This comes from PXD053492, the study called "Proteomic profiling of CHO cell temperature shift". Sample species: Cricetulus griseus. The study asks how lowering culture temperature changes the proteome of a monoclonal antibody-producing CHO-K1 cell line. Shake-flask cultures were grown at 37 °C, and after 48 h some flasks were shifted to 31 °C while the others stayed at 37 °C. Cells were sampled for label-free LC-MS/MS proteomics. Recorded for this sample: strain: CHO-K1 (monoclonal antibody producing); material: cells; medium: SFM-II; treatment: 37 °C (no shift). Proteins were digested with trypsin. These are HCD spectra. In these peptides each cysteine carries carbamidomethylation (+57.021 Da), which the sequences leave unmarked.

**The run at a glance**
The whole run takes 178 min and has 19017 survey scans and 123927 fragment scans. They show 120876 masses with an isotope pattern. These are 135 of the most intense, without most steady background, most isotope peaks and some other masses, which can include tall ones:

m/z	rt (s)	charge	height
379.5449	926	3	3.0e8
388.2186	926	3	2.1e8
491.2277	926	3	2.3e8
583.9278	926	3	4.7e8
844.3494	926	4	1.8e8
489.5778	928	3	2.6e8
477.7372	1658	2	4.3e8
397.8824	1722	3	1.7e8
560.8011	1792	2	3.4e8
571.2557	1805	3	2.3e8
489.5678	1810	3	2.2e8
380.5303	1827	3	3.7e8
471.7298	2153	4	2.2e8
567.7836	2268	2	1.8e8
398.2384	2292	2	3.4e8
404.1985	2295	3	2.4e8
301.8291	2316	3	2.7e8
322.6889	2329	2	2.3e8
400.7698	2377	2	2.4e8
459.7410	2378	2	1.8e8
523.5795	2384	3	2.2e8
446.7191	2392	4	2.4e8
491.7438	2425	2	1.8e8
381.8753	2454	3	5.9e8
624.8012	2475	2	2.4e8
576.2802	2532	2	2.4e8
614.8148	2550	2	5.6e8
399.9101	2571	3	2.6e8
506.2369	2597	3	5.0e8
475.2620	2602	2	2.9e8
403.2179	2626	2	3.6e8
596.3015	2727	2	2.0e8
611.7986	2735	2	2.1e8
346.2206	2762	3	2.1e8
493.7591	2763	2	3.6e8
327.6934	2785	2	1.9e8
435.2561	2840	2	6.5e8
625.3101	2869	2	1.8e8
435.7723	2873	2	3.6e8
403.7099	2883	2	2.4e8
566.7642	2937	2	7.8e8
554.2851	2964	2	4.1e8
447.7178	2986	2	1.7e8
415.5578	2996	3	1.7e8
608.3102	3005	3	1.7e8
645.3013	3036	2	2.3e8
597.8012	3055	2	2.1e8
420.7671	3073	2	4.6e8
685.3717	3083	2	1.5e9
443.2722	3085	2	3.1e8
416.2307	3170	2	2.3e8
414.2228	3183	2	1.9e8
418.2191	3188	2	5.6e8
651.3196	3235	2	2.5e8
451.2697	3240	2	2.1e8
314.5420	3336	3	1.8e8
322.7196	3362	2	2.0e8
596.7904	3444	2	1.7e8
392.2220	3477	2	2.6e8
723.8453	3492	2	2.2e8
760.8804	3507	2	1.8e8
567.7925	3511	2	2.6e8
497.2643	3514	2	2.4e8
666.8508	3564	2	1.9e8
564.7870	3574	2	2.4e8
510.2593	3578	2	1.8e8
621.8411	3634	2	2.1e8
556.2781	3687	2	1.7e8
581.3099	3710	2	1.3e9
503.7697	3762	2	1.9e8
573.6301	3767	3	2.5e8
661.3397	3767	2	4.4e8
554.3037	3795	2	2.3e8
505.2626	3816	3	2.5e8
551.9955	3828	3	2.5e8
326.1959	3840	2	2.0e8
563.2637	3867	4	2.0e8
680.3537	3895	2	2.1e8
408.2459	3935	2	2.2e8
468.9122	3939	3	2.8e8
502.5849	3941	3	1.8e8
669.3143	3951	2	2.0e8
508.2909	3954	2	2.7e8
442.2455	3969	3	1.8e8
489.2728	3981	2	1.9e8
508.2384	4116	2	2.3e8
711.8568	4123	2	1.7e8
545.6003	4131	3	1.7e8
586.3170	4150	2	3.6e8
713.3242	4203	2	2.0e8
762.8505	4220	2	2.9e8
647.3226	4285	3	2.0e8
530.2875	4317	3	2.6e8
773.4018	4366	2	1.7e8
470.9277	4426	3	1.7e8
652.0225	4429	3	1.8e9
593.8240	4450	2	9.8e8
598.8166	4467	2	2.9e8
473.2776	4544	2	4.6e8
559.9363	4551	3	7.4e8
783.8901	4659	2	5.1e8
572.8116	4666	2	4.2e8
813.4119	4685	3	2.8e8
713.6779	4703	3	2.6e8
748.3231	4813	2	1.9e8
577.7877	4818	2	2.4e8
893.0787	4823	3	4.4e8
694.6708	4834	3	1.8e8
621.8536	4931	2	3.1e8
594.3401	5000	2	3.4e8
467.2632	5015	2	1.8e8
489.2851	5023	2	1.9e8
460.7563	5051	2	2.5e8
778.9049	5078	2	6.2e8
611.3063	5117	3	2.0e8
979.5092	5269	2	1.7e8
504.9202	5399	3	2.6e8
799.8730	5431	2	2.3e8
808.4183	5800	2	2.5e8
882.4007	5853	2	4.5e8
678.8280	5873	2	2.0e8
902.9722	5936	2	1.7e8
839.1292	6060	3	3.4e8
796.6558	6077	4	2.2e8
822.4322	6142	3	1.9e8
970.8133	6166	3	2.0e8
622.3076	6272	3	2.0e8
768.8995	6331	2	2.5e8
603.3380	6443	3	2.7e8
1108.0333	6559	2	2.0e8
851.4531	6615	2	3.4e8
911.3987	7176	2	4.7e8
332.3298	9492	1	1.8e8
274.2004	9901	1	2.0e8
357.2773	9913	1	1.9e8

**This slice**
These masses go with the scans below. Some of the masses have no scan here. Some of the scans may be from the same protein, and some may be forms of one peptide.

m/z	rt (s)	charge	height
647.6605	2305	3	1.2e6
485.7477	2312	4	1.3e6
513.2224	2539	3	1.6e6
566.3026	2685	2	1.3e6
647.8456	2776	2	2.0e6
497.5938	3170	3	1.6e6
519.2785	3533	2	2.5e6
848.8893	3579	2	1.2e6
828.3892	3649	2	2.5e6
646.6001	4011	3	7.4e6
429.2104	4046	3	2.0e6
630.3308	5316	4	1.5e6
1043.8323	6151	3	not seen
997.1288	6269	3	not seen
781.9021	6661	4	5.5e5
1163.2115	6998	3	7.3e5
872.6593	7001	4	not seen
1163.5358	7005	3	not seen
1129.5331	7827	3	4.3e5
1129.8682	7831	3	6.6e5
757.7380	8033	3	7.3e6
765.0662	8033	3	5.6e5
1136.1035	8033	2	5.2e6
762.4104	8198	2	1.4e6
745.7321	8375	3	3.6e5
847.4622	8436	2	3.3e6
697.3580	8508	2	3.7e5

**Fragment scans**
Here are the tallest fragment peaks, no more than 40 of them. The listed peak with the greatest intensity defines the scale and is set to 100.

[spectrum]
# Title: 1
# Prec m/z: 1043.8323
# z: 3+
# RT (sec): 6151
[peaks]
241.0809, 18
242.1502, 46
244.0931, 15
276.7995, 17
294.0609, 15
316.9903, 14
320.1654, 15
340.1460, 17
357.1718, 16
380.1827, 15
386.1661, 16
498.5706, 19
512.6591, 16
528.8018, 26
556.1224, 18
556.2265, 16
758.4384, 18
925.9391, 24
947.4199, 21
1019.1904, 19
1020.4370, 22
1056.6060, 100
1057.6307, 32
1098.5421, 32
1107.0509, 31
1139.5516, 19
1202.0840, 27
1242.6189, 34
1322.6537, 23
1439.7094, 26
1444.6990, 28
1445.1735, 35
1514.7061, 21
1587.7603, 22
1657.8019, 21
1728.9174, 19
Peak assignments: 242.1502 b2, 340.1460 b3-NH3, 357.1718 b3, 386.1661 internal QEQ, 758.4384 y6, 1098.5421 y19-NH3^2, 1107.0509 y19^2, 1139.5516 y9, 1242.6189 y22^2, 1322.6537 y23^2, 1439.7094 y12, 1444.6990 y25^2, 1657.8019 y14
Putative peptide: LQDECSALQEQVAAFTAQN(deam)EHIQQLEK 70%; else LQDECSALQEQVAAFTAQ(deam)NEHIQQLEK 10%
The doubt is over which residue is modified.

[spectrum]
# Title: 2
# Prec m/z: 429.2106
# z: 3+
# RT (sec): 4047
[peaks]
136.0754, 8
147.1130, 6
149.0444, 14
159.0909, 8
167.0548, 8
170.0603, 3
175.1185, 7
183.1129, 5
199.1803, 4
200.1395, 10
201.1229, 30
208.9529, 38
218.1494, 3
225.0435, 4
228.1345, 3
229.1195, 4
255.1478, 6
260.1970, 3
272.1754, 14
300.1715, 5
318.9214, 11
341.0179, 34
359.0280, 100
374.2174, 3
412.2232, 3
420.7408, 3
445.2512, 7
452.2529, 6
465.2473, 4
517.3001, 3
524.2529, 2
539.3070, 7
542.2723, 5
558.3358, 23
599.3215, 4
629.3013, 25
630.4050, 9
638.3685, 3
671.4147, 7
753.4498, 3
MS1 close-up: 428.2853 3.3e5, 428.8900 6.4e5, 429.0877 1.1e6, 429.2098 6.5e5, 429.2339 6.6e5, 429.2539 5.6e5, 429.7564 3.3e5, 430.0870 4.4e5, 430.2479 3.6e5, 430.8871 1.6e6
Peak assignments: 136.0754 Imm-Y, 147.1130 y1, 183.1129 y3^2, 200.1395 y2-H2O, 201.1229 y2-NH3, 218.1494 y2, 452.2529 y4, 524.2529 b5, 599.3215 y5
Putative peptide: GEHLSYFSFAK 90%

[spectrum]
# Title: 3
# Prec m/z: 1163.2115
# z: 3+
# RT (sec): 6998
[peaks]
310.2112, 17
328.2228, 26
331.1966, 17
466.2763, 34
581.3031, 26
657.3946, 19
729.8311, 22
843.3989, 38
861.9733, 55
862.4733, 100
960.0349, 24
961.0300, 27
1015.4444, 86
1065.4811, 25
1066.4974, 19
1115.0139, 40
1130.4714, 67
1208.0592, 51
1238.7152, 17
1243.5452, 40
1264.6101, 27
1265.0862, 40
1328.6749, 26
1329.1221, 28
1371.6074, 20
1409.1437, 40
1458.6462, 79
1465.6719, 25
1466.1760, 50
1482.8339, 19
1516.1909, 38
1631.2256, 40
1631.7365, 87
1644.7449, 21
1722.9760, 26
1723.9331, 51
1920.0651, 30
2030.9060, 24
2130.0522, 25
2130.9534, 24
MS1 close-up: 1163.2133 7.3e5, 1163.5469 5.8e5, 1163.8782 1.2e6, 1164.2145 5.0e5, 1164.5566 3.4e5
Peak assignments: 310.2112 b3-H2O, 328.2228 b3, 466.2763 y3, 581.3031 y4, 729.8311 y12^2, 843.3989 y6, 1015.4444 y8, 1065.4811 y18^2, 1115.0139 y19^2, 1130.4714 y9, 1208.0592 y20^2, 1243.5452 y10, 1264.6101 y21^2, 1371.6074 y11, 1458.6462 y12, 1465.6719 y24^2, 1466.1760 y24^2 isotope, 1516.1909 y25^2, 1631.2256 y27^2, 1631.7365 y27^2 isotope, 1644.7449 y14, 2030.9060 y17
Putative peptide: LITETNCQLWVVEEQSVSQIDGDFDDYKR 99%

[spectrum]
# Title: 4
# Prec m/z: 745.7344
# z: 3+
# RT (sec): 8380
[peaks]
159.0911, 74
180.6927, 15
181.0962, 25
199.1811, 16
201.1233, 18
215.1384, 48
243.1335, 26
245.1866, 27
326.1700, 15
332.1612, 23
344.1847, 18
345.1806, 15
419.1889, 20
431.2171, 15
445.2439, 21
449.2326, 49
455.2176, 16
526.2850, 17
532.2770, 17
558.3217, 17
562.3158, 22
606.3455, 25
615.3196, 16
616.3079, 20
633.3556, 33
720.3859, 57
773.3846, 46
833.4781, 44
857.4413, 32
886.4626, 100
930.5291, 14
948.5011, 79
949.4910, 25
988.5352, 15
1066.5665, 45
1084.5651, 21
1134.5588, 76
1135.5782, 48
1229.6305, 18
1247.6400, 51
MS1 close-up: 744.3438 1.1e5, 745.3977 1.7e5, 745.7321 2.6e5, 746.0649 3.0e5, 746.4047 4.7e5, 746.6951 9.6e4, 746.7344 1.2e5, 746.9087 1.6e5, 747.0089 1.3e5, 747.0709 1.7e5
Peak assignments: 159.0911 Imm-W, 201.1233 internal IS, 215.1384 a2, 243.1335 b2, 326.1700 b3-H2O, 332.1612 internal PAY, 344.1847 b3, 345.1806 y3-NH3, 419.1889 internal SPAY, 431.2171 y4-H2O, 445.2439 internal PAYL, 449.2326 y4, 526.2850 b5-H2O, 562.3158 y5, 615.3196 y11-H2O^2, 633.3556 y6, 720.3859 y7, 833.4781 y8, 857.4413 b8-H2O, 948.5011 y9, 988.5352 b9, 1134.5588 y10, 1229.6305 y11-H2O, 1247.6400 y11
Putative peptide: ELTISPAYLLWDLSAISQSK 99%

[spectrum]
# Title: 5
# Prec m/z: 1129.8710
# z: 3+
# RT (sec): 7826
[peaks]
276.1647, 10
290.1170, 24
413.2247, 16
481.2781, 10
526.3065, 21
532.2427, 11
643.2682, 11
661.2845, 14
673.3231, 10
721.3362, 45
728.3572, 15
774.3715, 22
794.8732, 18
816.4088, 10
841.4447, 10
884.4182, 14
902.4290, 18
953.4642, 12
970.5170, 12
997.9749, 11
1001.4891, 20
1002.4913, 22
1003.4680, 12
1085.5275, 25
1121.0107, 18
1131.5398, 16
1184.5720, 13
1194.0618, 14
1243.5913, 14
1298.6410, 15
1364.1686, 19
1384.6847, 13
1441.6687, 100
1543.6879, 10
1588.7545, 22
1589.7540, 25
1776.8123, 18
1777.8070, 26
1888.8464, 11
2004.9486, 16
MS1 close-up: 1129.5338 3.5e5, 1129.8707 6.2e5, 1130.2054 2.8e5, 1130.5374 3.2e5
Peak assignments: 276.1647 y2, 290.1170 b3, 413.2247 y3, 526.3065 y4, 532.2427 b5, 643.2682 b6-H2O, 661.2845 b6, 721.3362 y12^2, 728.3572 y6, 774.3715 b7, 794.8732 y13^2, 841.4447 y7, 884.4182 b8-H2O, 902.4290 b8, 953.4642 y8-NH3, 1001.4891 b9, 1002.4913 b9 isotope, 1085.5275 y9, 1121.0107 y20-NH3^2, 1184.5720 y10, 1194.0618 y21^2, 1243.5913 y22^2, 1364.1686 y24^2, 1441.6687 y12, 1588.7545 y13, 1589.7540 y13 isotope, 1776.8123 y15, 1777.8070 y15 isotope, 1888.8464 y16-NH3, 2004.9486 y17
Putative peptide: TGMLEELQVEPGVVQ(deam)GMFPCVDELSDIHTR 60%; else TGMLEELQVEPGVVQGMFPCVDELSDIHTR isolated at M+1 25%
The extra dalton could be deamidation or an isotope peak.

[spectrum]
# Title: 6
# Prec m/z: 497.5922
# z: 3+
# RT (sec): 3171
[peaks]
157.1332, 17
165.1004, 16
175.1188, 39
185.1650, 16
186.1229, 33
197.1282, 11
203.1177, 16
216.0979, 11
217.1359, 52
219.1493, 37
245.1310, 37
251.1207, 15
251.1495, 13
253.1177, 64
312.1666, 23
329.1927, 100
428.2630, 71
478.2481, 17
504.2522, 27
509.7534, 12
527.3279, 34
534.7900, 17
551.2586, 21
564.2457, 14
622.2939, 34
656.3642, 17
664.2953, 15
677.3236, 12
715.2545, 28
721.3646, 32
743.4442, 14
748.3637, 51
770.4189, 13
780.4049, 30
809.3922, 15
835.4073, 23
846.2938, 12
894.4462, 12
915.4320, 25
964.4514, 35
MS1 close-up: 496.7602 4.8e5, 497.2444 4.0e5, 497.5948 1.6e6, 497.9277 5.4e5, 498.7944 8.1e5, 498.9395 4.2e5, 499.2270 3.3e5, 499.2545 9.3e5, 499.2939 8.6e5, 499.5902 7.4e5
Peak assignments: 165.1004 y3^2, 175.1188 y1, 197.1282 internal VP, 251.1495 internal HI, 312.1666 y3-NH3, 329.1927 y3, 428.2630 y4, 527.3279 y5, 551.2586 b5, 622.2939 b6, 721.3646 b7, 770.4189 y7, 835.4073 b8, 964.4514 b9
Putative peptide: ADNHIAVNEVVPGR 99%

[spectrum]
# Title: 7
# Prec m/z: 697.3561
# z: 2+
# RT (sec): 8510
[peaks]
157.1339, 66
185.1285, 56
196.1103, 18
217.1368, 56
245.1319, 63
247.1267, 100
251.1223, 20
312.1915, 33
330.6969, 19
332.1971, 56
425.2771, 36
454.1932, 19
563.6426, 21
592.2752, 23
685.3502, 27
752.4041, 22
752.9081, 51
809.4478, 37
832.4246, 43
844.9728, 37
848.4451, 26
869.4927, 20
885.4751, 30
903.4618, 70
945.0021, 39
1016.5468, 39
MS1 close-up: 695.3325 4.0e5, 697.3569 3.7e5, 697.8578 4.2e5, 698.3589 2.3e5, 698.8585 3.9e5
Peak assignments: 157.1339 a2, 185.1285 b2, 247.1267 y2, 312.1915 internal PTL, 332.1971 b3, 425.2771 internal PTLL, 592.2752 b5, 903.4618 b8, 1016.5468 b9
Putative peptide: ALFMEPTLLMLD 99%

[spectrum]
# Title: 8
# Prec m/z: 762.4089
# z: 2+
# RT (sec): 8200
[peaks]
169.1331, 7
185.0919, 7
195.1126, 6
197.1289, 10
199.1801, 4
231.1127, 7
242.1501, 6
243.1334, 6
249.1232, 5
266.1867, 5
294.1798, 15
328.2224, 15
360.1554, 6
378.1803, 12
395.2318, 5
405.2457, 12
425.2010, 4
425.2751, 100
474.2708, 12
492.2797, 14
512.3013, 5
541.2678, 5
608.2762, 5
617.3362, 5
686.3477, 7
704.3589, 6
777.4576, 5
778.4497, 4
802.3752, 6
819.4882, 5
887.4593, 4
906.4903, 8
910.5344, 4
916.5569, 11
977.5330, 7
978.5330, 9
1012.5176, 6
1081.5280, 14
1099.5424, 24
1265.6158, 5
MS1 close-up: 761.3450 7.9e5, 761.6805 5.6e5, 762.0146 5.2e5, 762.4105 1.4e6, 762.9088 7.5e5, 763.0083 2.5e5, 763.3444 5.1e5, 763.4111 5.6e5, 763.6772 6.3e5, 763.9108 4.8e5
Peak assignments: 169.1331 internal PV-CO, 185.0919 internal SP, 195.1126 internal PP, 197.1289 internal PV, 231.1127 b2-H2O, 249.1232 b2, 294.1798 internal PPV, 328.2224 y3, 360.1554 internal FPD, 378.1803 b3-H2O, 405.2457 internal PPPL, 425.2751 y4, 492.2797 internal PPPLS, 512.3013 y5, 608.2762 b5, 802.3752 b7, 819.4882 y8, 916.5569 y9, 1012.5176 b9, 1081.5280 b10-H2O, 1099.5424 b10
Putative peptide: FTFPDPPPLSPPVL 99%

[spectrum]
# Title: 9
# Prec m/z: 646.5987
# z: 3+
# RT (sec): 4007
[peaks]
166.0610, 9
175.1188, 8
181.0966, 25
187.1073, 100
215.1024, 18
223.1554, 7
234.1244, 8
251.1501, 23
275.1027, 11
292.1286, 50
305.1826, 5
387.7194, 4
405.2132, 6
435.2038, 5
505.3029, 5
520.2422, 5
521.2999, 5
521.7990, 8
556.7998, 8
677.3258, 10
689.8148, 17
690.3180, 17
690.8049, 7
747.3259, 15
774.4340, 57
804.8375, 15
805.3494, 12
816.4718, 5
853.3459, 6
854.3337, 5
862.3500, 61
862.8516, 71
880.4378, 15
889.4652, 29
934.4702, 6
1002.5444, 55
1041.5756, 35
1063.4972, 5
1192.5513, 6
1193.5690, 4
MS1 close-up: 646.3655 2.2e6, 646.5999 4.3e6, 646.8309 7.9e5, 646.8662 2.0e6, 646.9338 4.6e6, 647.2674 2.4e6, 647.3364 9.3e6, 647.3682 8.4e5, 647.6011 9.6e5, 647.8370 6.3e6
Peak assignments: 175.1188 y1, 187.1073 a2, 215.1024 b2, 435.2038 y3, 677.3258 y5, 689.8148 y11^2, 690.3180 y11^2 isotope, 747.3259 y12^2, 804.8375 y13^2, 853.3459 y14-H2O^2, 862.3500 y14^2, 862.8516 y14^2 isotope, 934.4702 y7, 1063.4972 y8, 1192.5513 y9
Putative peptide: DVDDDGEEEEKELMER 99%
Further peaks fit a co-eluting peptide: YQLDPTASISAK [z=2] - 292.1286 b2, 305.1826 y3, 405.2132 b3, 520.2422 b4, 774.4340 y8, 889.4652 y9, 1002.5444 y10

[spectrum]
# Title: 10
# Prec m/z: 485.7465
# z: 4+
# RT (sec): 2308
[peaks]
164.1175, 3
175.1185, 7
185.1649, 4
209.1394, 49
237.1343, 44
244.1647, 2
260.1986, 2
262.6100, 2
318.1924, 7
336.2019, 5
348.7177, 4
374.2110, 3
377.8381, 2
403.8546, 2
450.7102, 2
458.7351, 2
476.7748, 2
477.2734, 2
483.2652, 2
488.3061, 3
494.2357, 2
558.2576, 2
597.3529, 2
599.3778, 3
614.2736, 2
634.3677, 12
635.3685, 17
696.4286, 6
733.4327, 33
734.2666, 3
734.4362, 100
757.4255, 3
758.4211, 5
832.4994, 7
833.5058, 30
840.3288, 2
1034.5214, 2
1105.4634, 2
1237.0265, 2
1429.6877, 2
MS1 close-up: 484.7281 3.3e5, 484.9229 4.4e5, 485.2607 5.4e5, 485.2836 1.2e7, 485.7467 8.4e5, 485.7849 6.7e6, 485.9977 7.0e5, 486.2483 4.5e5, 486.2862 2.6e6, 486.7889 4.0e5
Peak assignments: 260.1986 y2, 348.7177 y6^2, 450.7102 b7^2, 477.2734 y8^2, 494.2357 b8^2, 558.2576 b9^2, 599.3778 y5, 614.2736 b10-NH3^2, 696.4286 y6
Putative peptide: RKNQDEESQEPPELLK 90%
Further peaks fit a co-eluting peptide: HVVFIAQR [z=2] - 175.1185 y1, 237.1343 b2, 336.2019 b3, 634.3677 y5, 733.4327 y6, 832.4994 y7

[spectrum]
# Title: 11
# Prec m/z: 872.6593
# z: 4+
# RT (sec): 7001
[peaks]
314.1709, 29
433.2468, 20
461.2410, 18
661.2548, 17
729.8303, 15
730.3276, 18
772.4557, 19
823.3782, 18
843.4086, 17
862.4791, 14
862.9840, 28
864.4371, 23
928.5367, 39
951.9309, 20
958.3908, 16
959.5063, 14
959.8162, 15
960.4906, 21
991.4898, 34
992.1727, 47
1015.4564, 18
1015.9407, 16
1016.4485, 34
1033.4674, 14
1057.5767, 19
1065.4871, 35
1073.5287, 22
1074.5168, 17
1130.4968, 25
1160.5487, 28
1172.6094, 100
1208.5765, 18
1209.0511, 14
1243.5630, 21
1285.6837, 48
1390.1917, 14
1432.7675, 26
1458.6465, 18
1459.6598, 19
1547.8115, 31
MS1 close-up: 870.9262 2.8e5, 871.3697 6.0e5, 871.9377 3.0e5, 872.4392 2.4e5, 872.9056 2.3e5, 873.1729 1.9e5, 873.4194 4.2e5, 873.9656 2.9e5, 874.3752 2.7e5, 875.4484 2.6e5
Same neutral mass as scan 3, in a different charge state and at about the same time. Recurring here: scan 3's y6, y8, y9, y10, y12, y12^2 and y18^2.
Peak assignments: 729.8303 y12^2, 730.3276 y12^2 isotope, 843.4086 y6, 1015.4564 y8, 1015.9407 y17^2, 1016.4485 y17^2 isotope, 1065.4871 y18^2, 1073.5287 b9, 1130.4968 y9, 1243.5630 y10, 1458.6465 y12, 1459.6598 y12 isotope
Putative peptide: LITETNCQLWVVEEQSVSQIDGDFDDYKR 90%
Further peaks fit a co-eluting peptide: VVDFIDEGVNIGLEVK [z=2] - 314.1709 b3, 461.2410 b4, 772.4557 y7, 1432.7675 y13

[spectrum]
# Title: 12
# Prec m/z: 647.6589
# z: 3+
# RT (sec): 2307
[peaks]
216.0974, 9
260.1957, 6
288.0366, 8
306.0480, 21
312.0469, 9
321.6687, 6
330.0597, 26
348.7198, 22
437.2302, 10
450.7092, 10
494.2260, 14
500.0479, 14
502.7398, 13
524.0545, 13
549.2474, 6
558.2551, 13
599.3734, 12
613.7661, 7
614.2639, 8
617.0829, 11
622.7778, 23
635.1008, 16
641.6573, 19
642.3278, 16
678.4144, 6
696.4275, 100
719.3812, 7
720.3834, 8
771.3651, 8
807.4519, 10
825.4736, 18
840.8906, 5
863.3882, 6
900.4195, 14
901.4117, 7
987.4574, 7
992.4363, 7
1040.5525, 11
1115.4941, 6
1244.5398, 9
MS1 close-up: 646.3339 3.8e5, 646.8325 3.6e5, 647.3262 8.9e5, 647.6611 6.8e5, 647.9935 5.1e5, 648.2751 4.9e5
Peak assignments: 216.0974 internal SQ, 260.1957 y2, 321.6687 b5^2, 348.7198 y6^2, 450.7092 b7^2, 494.2260 b8^2, 549.2474 b9-H2O^2, 558.2551 b9^2, 599.3734 y5, 613.7661 b10-H2O^2, 614.2639 b10-NH3^2, 622.7778 b10^2, 641.6573 prec-NH3^3, 642.3278 b5, 678.4144 y6-H2O, 696.4275 y6, 771.3651 b6, 807.4519 y7-H2O, 825.4736 y7, 840.8906 b14^2, 900.4195 b7, 987.4574 b8, 1040.5525 y9, 1115.4941 b9, 1244.5398 b10
Putative peptide: RKNQDEESQEPPELLK isolated at M+1 99%

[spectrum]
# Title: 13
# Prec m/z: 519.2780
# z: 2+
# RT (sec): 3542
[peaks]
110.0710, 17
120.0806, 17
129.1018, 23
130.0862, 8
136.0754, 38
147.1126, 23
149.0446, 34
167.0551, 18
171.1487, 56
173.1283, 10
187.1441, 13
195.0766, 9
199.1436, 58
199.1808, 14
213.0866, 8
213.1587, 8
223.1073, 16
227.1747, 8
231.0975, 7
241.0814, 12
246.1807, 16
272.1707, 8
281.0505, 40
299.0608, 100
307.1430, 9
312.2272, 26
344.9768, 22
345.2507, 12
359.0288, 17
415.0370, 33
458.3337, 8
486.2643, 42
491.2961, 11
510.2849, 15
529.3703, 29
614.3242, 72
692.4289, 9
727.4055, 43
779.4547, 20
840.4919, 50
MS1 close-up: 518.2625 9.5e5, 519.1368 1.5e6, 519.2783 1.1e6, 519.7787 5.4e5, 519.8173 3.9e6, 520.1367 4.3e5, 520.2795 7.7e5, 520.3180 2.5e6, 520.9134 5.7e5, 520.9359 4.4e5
Peak assignments: 129.1018 y1-H2O, 130.0862 y1-NH3, 136.0754 Imm-Y, 147.1126 y1, 231.0975 a2, 241.0814 b2-H2O, 246.1807 y2, 345.2507 y3, 458.3337 y4, 529.3703 y5, 692.4289 y6
Putative peptide: EESYALVVK 99%
Further peaks fit a co-eluting peptide: VVLLGAPNAGK [z=2] - 199.1436 b2, 312.2272 b3, 486.2643 y5, 614.3242 y7, 727.4055 y8, 840.4919 y9

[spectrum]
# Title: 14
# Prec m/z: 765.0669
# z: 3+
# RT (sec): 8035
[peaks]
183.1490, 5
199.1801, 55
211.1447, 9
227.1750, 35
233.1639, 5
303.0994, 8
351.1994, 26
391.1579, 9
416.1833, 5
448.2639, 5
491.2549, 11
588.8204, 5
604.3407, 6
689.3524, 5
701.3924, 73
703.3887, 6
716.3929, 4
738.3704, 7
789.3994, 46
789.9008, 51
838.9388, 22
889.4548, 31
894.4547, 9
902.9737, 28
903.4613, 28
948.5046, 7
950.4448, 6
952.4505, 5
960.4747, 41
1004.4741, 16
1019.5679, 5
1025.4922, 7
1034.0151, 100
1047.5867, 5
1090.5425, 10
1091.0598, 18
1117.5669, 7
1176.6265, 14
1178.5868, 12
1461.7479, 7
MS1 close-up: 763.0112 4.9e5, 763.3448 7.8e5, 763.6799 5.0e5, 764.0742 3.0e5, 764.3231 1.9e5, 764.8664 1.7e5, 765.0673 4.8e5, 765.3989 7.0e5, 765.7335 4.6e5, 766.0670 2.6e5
Peak assignments: no assignments
Putative peptide: unidentified

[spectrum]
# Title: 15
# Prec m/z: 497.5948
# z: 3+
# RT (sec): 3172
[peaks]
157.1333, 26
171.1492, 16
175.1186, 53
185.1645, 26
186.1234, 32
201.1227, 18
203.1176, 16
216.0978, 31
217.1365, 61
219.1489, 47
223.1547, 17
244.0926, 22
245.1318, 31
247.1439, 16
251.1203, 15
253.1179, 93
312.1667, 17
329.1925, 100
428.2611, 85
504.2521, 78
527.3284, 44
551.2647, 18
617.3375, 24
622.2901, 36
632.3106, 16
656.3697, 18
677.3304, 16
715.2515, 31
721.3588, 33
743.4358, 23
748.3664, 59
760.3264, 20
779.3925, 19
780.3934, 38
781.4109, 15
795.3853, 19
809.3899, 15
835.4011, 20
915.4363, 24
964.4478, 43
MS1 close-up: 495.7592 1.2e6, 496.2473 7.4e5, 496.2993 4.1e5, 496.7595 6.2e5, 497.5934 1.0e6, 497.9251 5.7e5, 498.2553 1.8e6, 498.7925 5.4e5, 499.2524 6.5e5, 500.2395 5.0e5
Same precursor as scan 6 and at about the same time. Recurring here: that scan's b6, b7, b8, b9, y1, y3, y4 and y5.
Peak assignments: 175.1186 y1, 312.1667 y3-NH3, 329.1925 y3, 428.2611 y4, 527.3284 y5, 622.2901 b6, 656.3697 y6, 721.3588 b7, 835.4011 b8, 964.4478 b9
Putative peptide: ADNHIAVNEVVPGR 99%
Further peaks fit a co-eluting peptide: GADIKDCLIGSGQR [z=3] - 244.0926 b3, 504.2521 y5, 617.3375 y6, 760.3264 b7

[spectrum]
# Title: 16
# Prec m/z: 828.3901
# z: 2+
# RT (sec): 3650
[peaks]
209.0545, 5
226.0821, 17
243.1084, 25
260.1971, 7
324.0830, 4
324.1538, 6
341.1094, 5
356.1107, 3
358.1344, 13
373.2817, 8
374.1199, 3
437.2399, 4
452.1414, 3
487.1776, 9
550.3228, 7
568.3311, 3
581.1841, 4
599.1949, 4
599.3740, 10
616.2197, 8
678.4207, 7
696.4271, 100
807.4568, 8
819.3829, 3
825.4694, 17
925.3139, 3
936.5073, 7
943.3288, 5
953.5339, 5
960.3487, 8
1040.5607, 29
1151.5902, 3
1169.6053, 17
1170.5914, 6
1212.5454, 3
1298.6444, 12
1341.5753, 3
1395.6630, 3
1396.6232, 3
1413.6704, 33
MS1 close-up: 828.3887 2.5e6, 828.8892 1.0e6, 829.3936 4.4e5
Compared with scan 10, the neutral mass is about 284.19 Da lighter. Recurring here: scan 10's y2, y5 and y6.
Peak assignments: 226.0821 b2-NH3, 243.1084 b2, 260.1971 y2, 324.1538 internal EPP, 341.1094 b3-NH3, 356.1107 internal DEE-H2O, 358.1344 b3, 373.2817 y3, 374.1199 internal DEE, 437.2399 internal PPEL, 487.1776 b4, 550.3228 internal PPELL, 599.1949 b5-NH3, 599.3740 y5, 616.2197 b5, 678.4207 y6-H2O, 696.4271 y6, 807.4568 y7-H2O, 819.3829 prec-H2O^2, 825.4694 y7, 936.5073 y8-NH3, 943.3288 b8-NH3, 953.5339 y8, 960.3487 b8, 1040.5607 y9, 1151.5902 y10-H2O, 1169.6053 y10, 1298.6444 y11, 1395.6630 y12-H2O, 1413.6704 y12
Putative peptide: NQDEESQEPPELLK 99%

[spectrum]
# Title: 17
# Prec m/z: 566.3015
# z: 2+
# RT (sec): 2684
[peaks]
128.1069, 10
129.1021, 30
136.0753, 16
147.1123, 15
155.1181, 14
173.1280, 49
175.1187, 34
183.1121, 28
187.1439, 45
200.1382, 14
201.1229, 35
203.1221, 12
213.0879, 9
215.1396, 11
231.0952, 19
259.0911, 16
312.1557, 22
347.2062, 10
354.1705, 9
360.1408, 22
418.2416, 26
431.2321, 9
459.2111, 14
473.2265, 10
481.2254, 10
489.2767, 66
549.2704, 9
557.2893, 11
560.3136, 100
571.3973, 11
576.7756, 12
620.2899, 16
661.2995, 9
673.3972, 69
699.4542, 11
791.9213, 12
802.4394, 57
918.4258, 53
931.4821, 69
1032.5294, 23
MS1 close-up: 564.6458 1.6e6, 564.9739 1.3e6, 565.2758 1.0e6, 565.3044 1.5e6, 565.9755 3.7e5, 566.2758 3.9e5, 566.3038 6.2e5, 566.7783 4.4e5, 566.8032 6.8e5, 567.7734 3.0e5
Peak assignments: 173.1280 a2, 175.1187 y1, 183.1121 b2-H2O, 201.1229 b2, 213.0879 internal TE-H2O, 231.0952 internal TE, 259.0911 internal EE, 312.1557 b3-H2O, 347.2062 y3, 360.1408 internal TEE, 418.2416 y4, 459.2111 b4, 473.2265 internal TEEL, 489.2767 y5, 560.3136 y6, 673.3972 y7, 802.4394 y8, 931.4821 y9, 1032.5294 y10
Putative peptide: VTEELAAATAR 99%

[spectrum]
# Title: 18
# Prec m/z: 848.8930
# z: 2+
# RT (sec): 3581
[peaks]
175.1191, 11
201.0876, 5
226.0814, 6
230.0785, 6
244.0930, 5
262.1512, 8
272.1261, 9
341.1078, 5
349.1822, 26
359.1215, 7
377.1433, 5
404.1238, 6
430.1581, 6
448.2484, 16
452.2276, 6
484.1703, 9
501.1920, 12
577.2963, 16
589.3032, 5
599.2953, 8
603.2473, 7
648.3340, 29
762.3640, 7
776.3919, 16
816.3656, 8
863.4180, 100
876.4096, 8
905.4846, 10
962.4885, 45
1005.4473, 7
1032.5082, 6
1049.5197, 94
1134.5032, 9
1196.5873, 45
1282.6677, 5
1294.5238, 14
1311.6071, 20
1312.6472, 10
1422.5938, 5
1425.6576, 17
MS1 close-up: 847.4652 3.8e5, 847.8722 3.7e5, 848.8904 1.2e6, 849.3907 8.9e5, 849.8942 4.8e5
Peak assignments: 175.1191 y1, 201.0876 internal AE, 226.0814 internal EN-H2O, 230.0785 internal ND, 244.0930 internal EN, 262.1512 y2, 272.1261 b3, 341.1078 internal END-H2O, 349.1822 y3, 359.1215 internal END, 377.1433 internal NDF, 430.1581 internal AEND, 448.2484 y4, 484.1703 b5-NH3, 501.1920 b5, 577.2963 y5, 648.3340 y6, 776.3919 y7, 863.4180 y8, 962.4885 y9, 1032.5082 y10-NH3, 1049.5197 y10, 1196.5873 y11, 1311.6071 y12, 1425.6576 y13
Putative peptide: AAENDFSVSQAEVSSR 99%

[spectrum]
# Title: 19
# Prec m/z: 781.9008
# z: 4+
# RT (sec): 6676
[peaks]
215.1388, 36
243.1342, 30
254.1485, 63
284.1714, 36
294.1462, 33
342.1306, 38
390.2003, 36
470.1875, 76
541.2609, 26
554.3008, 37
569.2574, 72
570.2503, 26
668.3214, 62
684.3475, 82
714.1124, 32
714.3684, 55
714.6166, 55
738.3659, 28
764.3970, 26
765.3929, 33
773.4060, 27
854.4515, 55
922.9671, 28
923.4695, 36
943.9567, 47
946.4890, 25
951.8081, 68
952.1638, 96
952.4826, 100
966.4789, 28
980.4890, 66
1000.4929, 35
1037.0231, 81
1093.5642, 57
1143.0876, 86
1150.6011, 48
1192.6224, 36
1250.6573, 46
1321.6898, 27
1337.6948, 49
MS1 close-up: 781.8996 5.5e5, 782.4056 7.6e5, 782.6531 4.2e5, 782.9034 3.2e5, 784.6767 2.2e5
Peak assignments: 254.1485 b3-H2O, 284.1714 y2, 342.1306 internal PDE, 470.1875 internal PDEQ, 569.2574 internal PDEQV, 668.3214 internal PDEQVV, 684.3475 y5, 714.1124 y25^4, 714.3684 y25^4 isotope, 714.6166 y25^4 2nd isotope, 765.3929 y6-H2O, 854.4515 y7, 922.9671 y16^2, 923.4695 y16^2 isotope, 951.8081 y25^3, 980.4890 y17^2, 1037.0231 y18^2, 1093.5642 y19^2, 1143.0876 y20^2, 1192.6224 y21^2, 1250.6573 y11, 1337.6948 y12
Putative peptide: ASIPDEQVVLIDEQLHSPEGLAVDWVHK 90%

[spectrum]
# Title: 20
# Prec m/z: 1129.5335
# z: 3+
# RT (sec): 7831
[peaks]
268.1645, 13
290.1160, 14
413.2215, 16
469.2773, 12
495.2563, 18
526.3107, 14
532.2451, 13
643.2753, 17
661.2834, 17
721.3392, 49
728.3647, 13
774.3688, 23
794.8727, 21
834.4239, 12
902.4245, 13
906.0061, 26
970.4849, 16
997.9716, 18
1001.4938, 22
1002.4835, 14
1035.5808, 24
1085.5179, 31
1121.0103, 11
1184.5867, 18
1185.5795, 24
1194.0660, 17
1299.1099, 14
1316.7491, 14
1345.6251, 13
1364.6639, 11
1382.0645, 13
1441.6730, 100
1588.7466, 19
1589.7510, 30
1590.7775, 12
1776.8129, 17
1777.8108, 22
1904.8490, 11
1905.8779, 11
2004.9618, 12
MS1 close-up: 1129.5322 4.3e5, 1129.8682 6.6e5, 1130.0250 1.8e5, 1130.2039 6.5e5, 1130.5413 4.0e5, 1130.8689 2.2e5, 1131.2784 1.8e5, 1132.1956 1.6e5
Peak assignments: 290.1160 b3, 413.2215 y3, 526.3107 y4, 532.2451 b5, 643.2753 b6-H2O, 661.2834 b6, 721.3392 y12^2, 728.3647 y6, 774.3688 b7, 794.8727 y13^2, 902.4245 b8, 970.4849 y8, 1001.4938 b9, 1085.5179 y9, 1184.5867 y10, 1441.6730 y12, 1588.7466 y13, 1589.7510 y13 isotope, 1776.8129 y15, 1777.8108 y15 isotope, 1904.8490 y16
Putative peptide: TGMLEELQVEPGVVQGMFPCVDELSDIHTR 99%

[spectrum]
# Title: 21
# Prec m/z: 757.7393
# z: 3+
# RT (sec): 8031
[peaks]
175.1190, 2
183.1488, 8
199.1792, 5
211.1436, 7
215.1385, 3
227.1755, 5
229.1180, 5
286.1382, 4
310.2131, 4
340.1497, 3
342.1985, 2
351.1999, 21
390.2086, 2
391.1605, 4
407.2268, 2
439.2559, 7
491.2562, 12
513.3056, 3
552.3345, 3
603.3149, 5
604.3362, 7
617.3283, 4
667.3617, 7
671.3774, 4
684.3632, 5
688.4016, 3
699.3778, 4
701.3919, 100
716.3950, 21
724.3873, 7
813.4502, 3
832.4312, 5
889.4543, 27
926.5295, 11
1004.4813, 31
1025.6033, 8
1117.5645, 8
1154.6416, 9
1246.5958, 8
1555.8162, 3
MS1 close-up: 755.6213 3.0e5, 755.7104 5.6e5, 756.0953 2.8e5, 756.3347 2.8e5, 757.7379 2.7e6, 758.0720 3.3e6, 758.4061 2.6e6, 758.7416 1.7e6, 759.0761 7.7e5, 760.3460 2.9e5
Peak assignments: 175.1190 y1, 183.1488 internal PL-CO, 199.1792 a2, 211.1436 internal PL, 215.1385 internal LT, 227.1755 b2, 229.1180 internal VE, 286.1382 internal IDG, 310.2131 internal VPL, 342.1985 y6-H2O^2, 351.1999 y6^2, 390.2086 y3, 391.1605 internal FDQ, 439.2559 internal PLVE, 491.2562 y4, 552.3345 internal PLVEI, 604.3362 y5, 617.3283 b5, 667.3617 internal PLVEID, 684.3632 y6-NH3, 688.4016 a6, 699.3778 b6-NH3, 701.3919 y6, 716.3950 b6, 813.4502 b7, 832.4312 y7, 889.4543 y8, 926.5295 b8, 1004.4813 y9, 1025.6033 b9, 1117.5645 y10, 1154.6416 b10, 1246.5958 y11, 1555.8162 y14
Putative peptide: LLFDQVPLVEIDGMPLTQSR 99%

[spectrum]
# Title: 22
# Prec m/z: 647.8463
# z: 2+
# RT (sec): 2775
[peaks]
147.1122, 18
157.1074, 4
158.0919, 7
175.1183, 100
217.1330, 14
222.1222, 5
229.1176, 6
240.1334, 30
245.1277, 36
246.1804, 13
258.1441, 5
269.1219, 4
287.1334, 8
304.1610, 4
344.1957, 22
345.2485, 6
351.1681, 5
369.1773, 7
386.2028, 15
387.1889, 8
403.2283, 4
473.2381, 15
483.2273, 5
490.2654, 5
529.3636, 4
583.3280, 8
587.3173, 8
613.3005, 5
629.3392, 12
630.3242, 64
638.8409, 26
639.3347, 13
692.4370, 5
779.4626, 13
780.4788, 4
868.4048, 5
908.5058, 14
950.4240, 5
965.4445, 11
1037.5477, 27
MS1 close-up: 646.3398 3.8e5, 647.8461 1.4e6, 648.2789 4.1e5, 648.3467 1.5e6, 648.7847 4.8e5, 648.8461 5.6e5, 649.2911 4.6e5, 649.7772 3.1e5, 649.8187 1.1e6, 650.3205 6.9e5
Relative to scan 13, the neutral mass is about 257.14 Da heavier. Recurring here: scan 13's y1, y2, y3, y5 and y6.
Peak assignments: 147.1122 y1, 240.1334 b2-H2O, 246.1804 y2, 258.1441 b2, 345.2485 y3, 369.1773 b3-H2O, 387.1889 b3, 529.3636 y5, 583.3280 y10^2, 638.8409 prec-H2O^2, 639.3347 prec-NH3^2, 692.4370 y6, 779.4626 y7, 908.5058 y8, 1037.5477 y9
Putative peptide: EKEESYALVVK 99%

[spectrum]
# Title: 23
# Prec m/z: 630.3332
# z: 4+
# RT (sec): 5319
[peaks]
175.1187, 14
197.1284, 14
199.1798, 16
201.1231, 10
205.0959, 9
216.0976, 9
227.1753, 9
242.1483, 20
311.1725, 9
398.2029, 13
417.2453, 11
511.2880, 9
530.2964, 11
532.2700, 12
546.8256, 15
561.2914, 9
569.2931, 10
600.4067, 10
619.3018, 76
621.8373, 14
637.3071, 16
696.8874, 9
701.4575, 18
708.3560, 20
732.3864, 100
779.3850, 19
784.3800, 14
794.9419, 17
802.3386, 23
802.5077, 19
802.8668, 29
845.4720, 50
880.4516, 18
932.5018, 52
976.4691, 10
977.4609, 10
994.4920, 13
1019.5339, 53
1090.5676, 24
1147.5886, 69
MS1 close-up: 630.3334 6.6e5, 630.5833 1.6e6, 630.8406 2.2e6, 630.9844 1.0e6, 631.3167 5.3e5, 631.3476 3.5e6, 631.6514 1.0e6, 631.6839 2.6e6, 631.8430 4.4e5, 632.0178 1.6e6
Peak assignments: 199.1798 a2, 227.1753 b2, 600.4067 y6, 637.3071 b11^2, 701.4575 y7, 802.5077 y8
Putative peptide: ILQHSHGIEEESQDLTTALGLVK 60%
Further peaks fit a co-eluting peptide: IGASSLLSDIER [z=2] - 175.1187 y1, 242.1483 b3, 417.2453 y3, 532.2700 y4, 619.3018 y5, 732.3864 y6, 845.4720 y7, 932.5018 y8, 1019.5339 y9, 1090.5676 y10, 1147.5886 y11

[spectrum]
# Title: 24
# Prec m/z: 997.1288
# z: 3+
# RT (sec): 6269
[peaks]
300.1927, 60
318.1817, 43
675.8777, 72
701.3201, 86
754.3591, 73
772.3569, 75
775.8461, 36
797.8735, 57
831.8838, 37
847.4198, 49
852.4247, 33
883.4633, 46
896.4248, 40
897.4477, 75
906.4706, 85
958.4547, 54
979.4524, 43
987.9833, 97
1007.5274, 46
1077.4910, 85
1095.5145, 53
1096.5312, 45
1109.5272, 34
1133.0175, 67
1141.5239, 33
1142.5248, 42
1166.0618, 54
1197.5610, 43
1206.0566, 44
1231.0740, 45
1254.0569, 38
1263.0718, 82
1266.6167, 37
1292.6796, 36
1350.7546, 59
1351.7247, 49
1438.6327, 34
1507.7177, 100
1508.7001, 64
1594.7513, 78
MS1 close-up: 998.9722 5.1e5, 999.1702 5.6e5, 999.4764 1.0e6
Peak assignments: 318.1817 b3, 831.8838 y13^2, 906.4706 y7, 1007.5274 y8, 1077.4910 y17^2, 1133.0175 y18-NH3^2, 1141.5239 b19^2, 1206.0566 y19^2, 1231.0740 y20-CH4SO^2, 1254.0569 y20-H2O^2, 1263.0718 y20^2, 1438.6327 y23^2
Putative peptide: IGFFNQ(deam)QYAEQLHM(ox)EETPTEYLQR 50%; else IGFFN(deam)QQYAEQLHM(ox)EETPTEYLQR 25%; else IGFFNQQYAEQLHM(ox)EETPTEYLQR isolated at M+1 15%

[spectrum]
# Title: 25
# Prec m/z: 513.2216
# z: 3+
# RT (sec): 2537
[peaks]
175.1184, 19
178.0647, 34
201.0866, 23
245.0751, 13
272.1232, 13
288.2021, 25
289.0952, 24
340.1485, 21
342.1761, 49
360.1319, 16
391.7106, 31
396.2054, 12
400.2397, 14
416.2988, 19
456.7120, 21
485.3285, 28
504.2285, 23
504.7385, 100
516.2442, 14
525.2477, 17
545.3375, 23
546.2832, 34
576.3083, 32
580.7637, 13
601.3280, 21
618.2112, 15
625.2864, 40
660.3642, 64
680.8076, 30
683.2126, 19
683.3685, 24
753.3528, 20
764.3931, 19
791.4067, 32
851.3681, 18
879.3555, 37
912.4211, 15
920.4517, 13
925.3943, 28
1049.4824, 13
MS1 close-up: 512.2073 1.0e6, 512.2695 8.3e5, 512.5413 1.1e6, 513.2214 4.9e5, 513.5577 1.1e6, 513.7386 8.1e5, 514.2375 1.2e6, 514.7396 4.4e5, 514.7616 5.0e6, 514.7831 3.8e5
Peak assignments: 289.0952 b2, 360.1319 b3, 396.2054 y6^2, 416.2988 y3, 516.2442 y8-H2O^2, 525.2477 y8^2, 545.3375 y4, 580.7637 y9-H2O^2, 618.2112 b5, 625.2864 y10^2, 660.3642 y5, 680.8076 y11-NH3^2, 791.4067 y6, 920.4517 y7, 1049.4824 y8
Putative peptide: CQAEEEMDEIRK 99%

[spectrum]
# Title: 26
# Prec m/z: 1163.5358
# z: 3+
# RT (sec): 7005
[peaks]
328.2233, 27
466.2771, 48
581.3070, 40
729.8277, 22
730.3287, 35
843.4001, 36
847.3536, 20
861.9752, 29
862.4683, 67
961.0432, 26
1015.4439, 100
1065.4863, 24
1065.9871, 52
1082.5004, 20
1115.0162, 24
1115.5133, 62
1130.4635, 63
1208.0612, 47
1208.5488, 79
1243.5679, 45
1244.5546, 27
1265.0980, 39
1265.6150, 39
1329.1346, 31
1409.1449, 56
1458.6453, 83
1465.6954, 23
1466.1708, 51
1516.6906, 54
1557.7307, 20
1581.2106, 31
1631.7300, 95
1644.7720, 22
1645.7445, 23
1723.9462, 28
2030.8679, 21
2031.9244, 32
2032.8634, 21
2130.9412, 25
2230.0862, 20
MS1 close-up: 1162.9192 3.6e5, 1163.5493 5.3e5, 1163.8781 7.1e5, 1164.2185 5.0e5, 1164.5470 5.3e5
Compared with scan 3, this peptide measures about 0.97 Da heavier. Shared peaks include that scan's y4, y6, y8, y9, y10, y12, y12^2 and y14. Moved by the same mass, divided by the ion's charge: scan 3's y18^2 to 1065.9871, y19^2 to 1115.5133, y20^2 to 1208.5488, y21^2 to 1265.0980, y24^2 to 1466.1708.
Peak assignments: 328.2233 b3, 466.2771 y3, 581.3070 y4, 729.8277 y12^2, 730.3287 y12^2 isotope, 843.4001 y6, 1015.4439 y8, 1065.9871 y18^2, 1115.5133 y19^2, 1130.4635 y9, 1208.5488 y20^2, 1243.5679 y10, 1265.0980 y21^2, 1329.1346 y22^2, 1409.1449 y23^2, 1458.6453 y12, 1466.1708 y24^2, 1516.6906 y25^2, 1557.7307 y13, 1581.2106 y26^2, 1631.7300 y27^2, 1644.7720 y14, 2130.9412 y18
Putative peptide: LITETNCQLWVVEEQ(deam)SVSQIDGDFDDYKR 80%

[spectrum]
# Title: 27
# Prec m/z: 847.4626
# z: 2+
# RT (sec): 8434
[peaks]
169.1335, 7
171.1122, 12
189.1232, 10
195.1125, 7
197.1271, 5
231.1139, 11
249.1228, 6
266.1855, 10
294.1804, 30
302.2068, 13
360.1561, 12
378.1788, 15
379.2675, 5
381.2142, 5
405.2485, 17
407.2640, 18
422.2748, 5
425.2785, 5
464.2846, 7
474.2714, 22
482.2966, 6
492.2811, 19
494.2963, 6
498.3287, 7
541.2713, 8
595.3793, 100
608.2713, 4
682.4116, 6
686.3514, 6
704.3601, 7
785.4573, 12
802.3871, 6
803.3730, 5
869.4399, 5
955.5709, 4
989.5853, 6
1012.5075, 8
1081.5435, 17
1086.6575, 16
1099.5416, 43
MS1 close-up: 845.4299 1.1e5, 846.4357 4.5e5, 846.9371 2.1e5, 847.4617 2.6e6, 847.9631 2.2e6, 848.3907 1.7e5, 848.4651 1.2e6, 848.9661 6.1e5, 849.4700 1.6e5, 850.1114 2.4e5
Relative to scan 8, the neutral mass is about 170.11 Da heavier. Recurring here: scan 8's b2, b5, b9 and b10. Moved by the same mass: that scan's y3 to 498.3287 (y5 here), y4 to 595.3793 (y6 here), y5 to 682.4116 (y7 here), y9 to 1086.6575 (y11 here).
Peak assignments: 169.1335 internal PV-CO, 171.1122 y2-H2O, 189.1232 y2, 195.1125 internal PP, 197.1271 internal PV, 231.1139 b2-H2O, 249.1228 b2, 294.1804 internal PPV, 302.2068 y3, 360.1561 internal FPD, 378.1788 b3-H2O, 381.2142 internal SPPV, 405.2485 internal PPPL, 407.2640 internal PPVL, 464.2846 internal PPVLG, 492.2811 internal PPPLS, 498.3287 y5, 595.3793 y6, 608.2713 b5, 682.4116 y7, 1012.5075 b9, 1081.5435 b10-H2O, 1086.6575 y11, 1099.5416 b10
Putative peptide: FTFPDPPPLSPPVLGL 99%

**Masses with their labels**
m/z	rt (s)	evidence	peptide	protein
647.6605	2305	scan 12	RKNQDEESQEPPELLK isolated at M+1	Abcf1
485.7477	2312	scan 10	RKNQDEESQEPPELLK	Abcf1
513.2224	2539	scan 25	CQAEEEMDEIRK	peptidylprolyl isomerase (G3HI06)
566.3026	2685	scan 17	VTEELAAATAR	peptidylprolyl isomerase (G3HI06)
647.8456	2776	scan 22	EKEESYALVVK	Glutathione S-transferase (G3I5H1)
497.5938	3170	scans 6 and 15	ADNHIAVNEVVPGR	Gnptab
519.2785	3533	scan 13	EESYALVVK	Glutathione S-transferase (G3I5H1)
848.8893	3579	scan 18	AAENDFSVSQAEVSSR	Abcf1
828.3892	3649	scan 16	NQDEESQEPPELLK	Abcf1
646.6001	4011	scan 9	DVDDDGEEEEKELMER	Abcf1
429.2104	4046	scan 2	GEHLSYFSFAK	Gnptab
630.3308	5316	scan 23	ILQHSHGIEEESQDLTTALGLVK (uncertain)	Arhgef2, if the peptide is right
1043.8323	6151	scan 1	LQDECSALQEQVAAFTAQN(deam)EHIQQLEK (uncertain)	peptidylprolyl isomerase (G3HI06), if the peptide is right
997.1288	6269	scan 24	IGFFNQ(deam)QYAEQLHM(ox)EETPTEYLQR (modification uncertain)	Abcf1
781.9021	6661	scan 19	ASIPDEQVVLIDEQLHSPEGLAVDWVHK	Lrp8
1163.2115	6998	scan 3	LITETNCQLWVVEEQSVSQIDGDFDDYKR	Abcf1
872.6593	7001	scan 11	LITETNCQLWVVEEQSVSQIDGDFDDYKR	Abcf1
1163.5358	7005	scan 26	LITETNCQLWVVEEQ(deam)SVSQIDGDFDDYKR (uncertain)	Abcf1, if the peptide is right
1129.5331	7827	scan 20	TGMLEELQVEPGVVQGMFPCVDELSDIHTR	Arhgef2
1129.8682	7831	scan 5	TGMLEELQVEPGVVQ(deam)GMFPCVDELSDIHTR (uncertain)	Arhgef2
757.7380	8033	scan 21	LLFDQVPLVEIDGMPLTQSR	Glutathione S-transferase (G3I5H1)
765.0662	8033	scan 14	unknown	-
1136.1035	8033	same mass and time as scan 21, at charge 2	LLFDQVPLVEIDGMPLTQSR	Glutathione S-transferase (G3I5H1)
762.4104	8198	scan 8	FTFPDPPPLSPPVL	Abcf1
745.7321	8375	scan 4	ELTISPAYLLWDLSAISQSK	Gnptab
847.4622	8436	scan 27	FTFPDPPPLSPPVLGL	Abcf1
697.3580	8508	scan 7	ALFMEPTLLMLD	Abcf1

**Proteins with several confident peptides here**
- Scans 2, 4, 6 and 15: 3 peptides of N-acetylglucosamine-1-phosphotransferase subunits alpha/beta (Gnptab, A0A8C2MUK7). These scans cover residues 294-313, 560-570 and 847-860 of its 1237 residues.
- Scans 3, 7, 8, 9, 10, 11, 12, 16, 18, 24 and 27: 9 peptides of ATP-binding cassette sub-family F member 1 (Abcf1, A0A9J7J6T0). These scans cover residues 86-101, 277-292, 463-474, 586-601, 610-625, 688-711 and 799-827 of its 843 residues. Scan 26 may belong here too.
- Scans 13, 21 and 22: 3 peptides of Glutathione S-transferase (LOC100753254, G3I5H1). These scans cover residues 50-69 and 116-126 of its 222 residues.
- Scans 17 and 25: 2 peptides of peptidylprolyl isomerase (I79_010268, G3HI06). These scans cover residues 610-620 and 724-735 of its 1225 residues. Scan 1 may belong here too.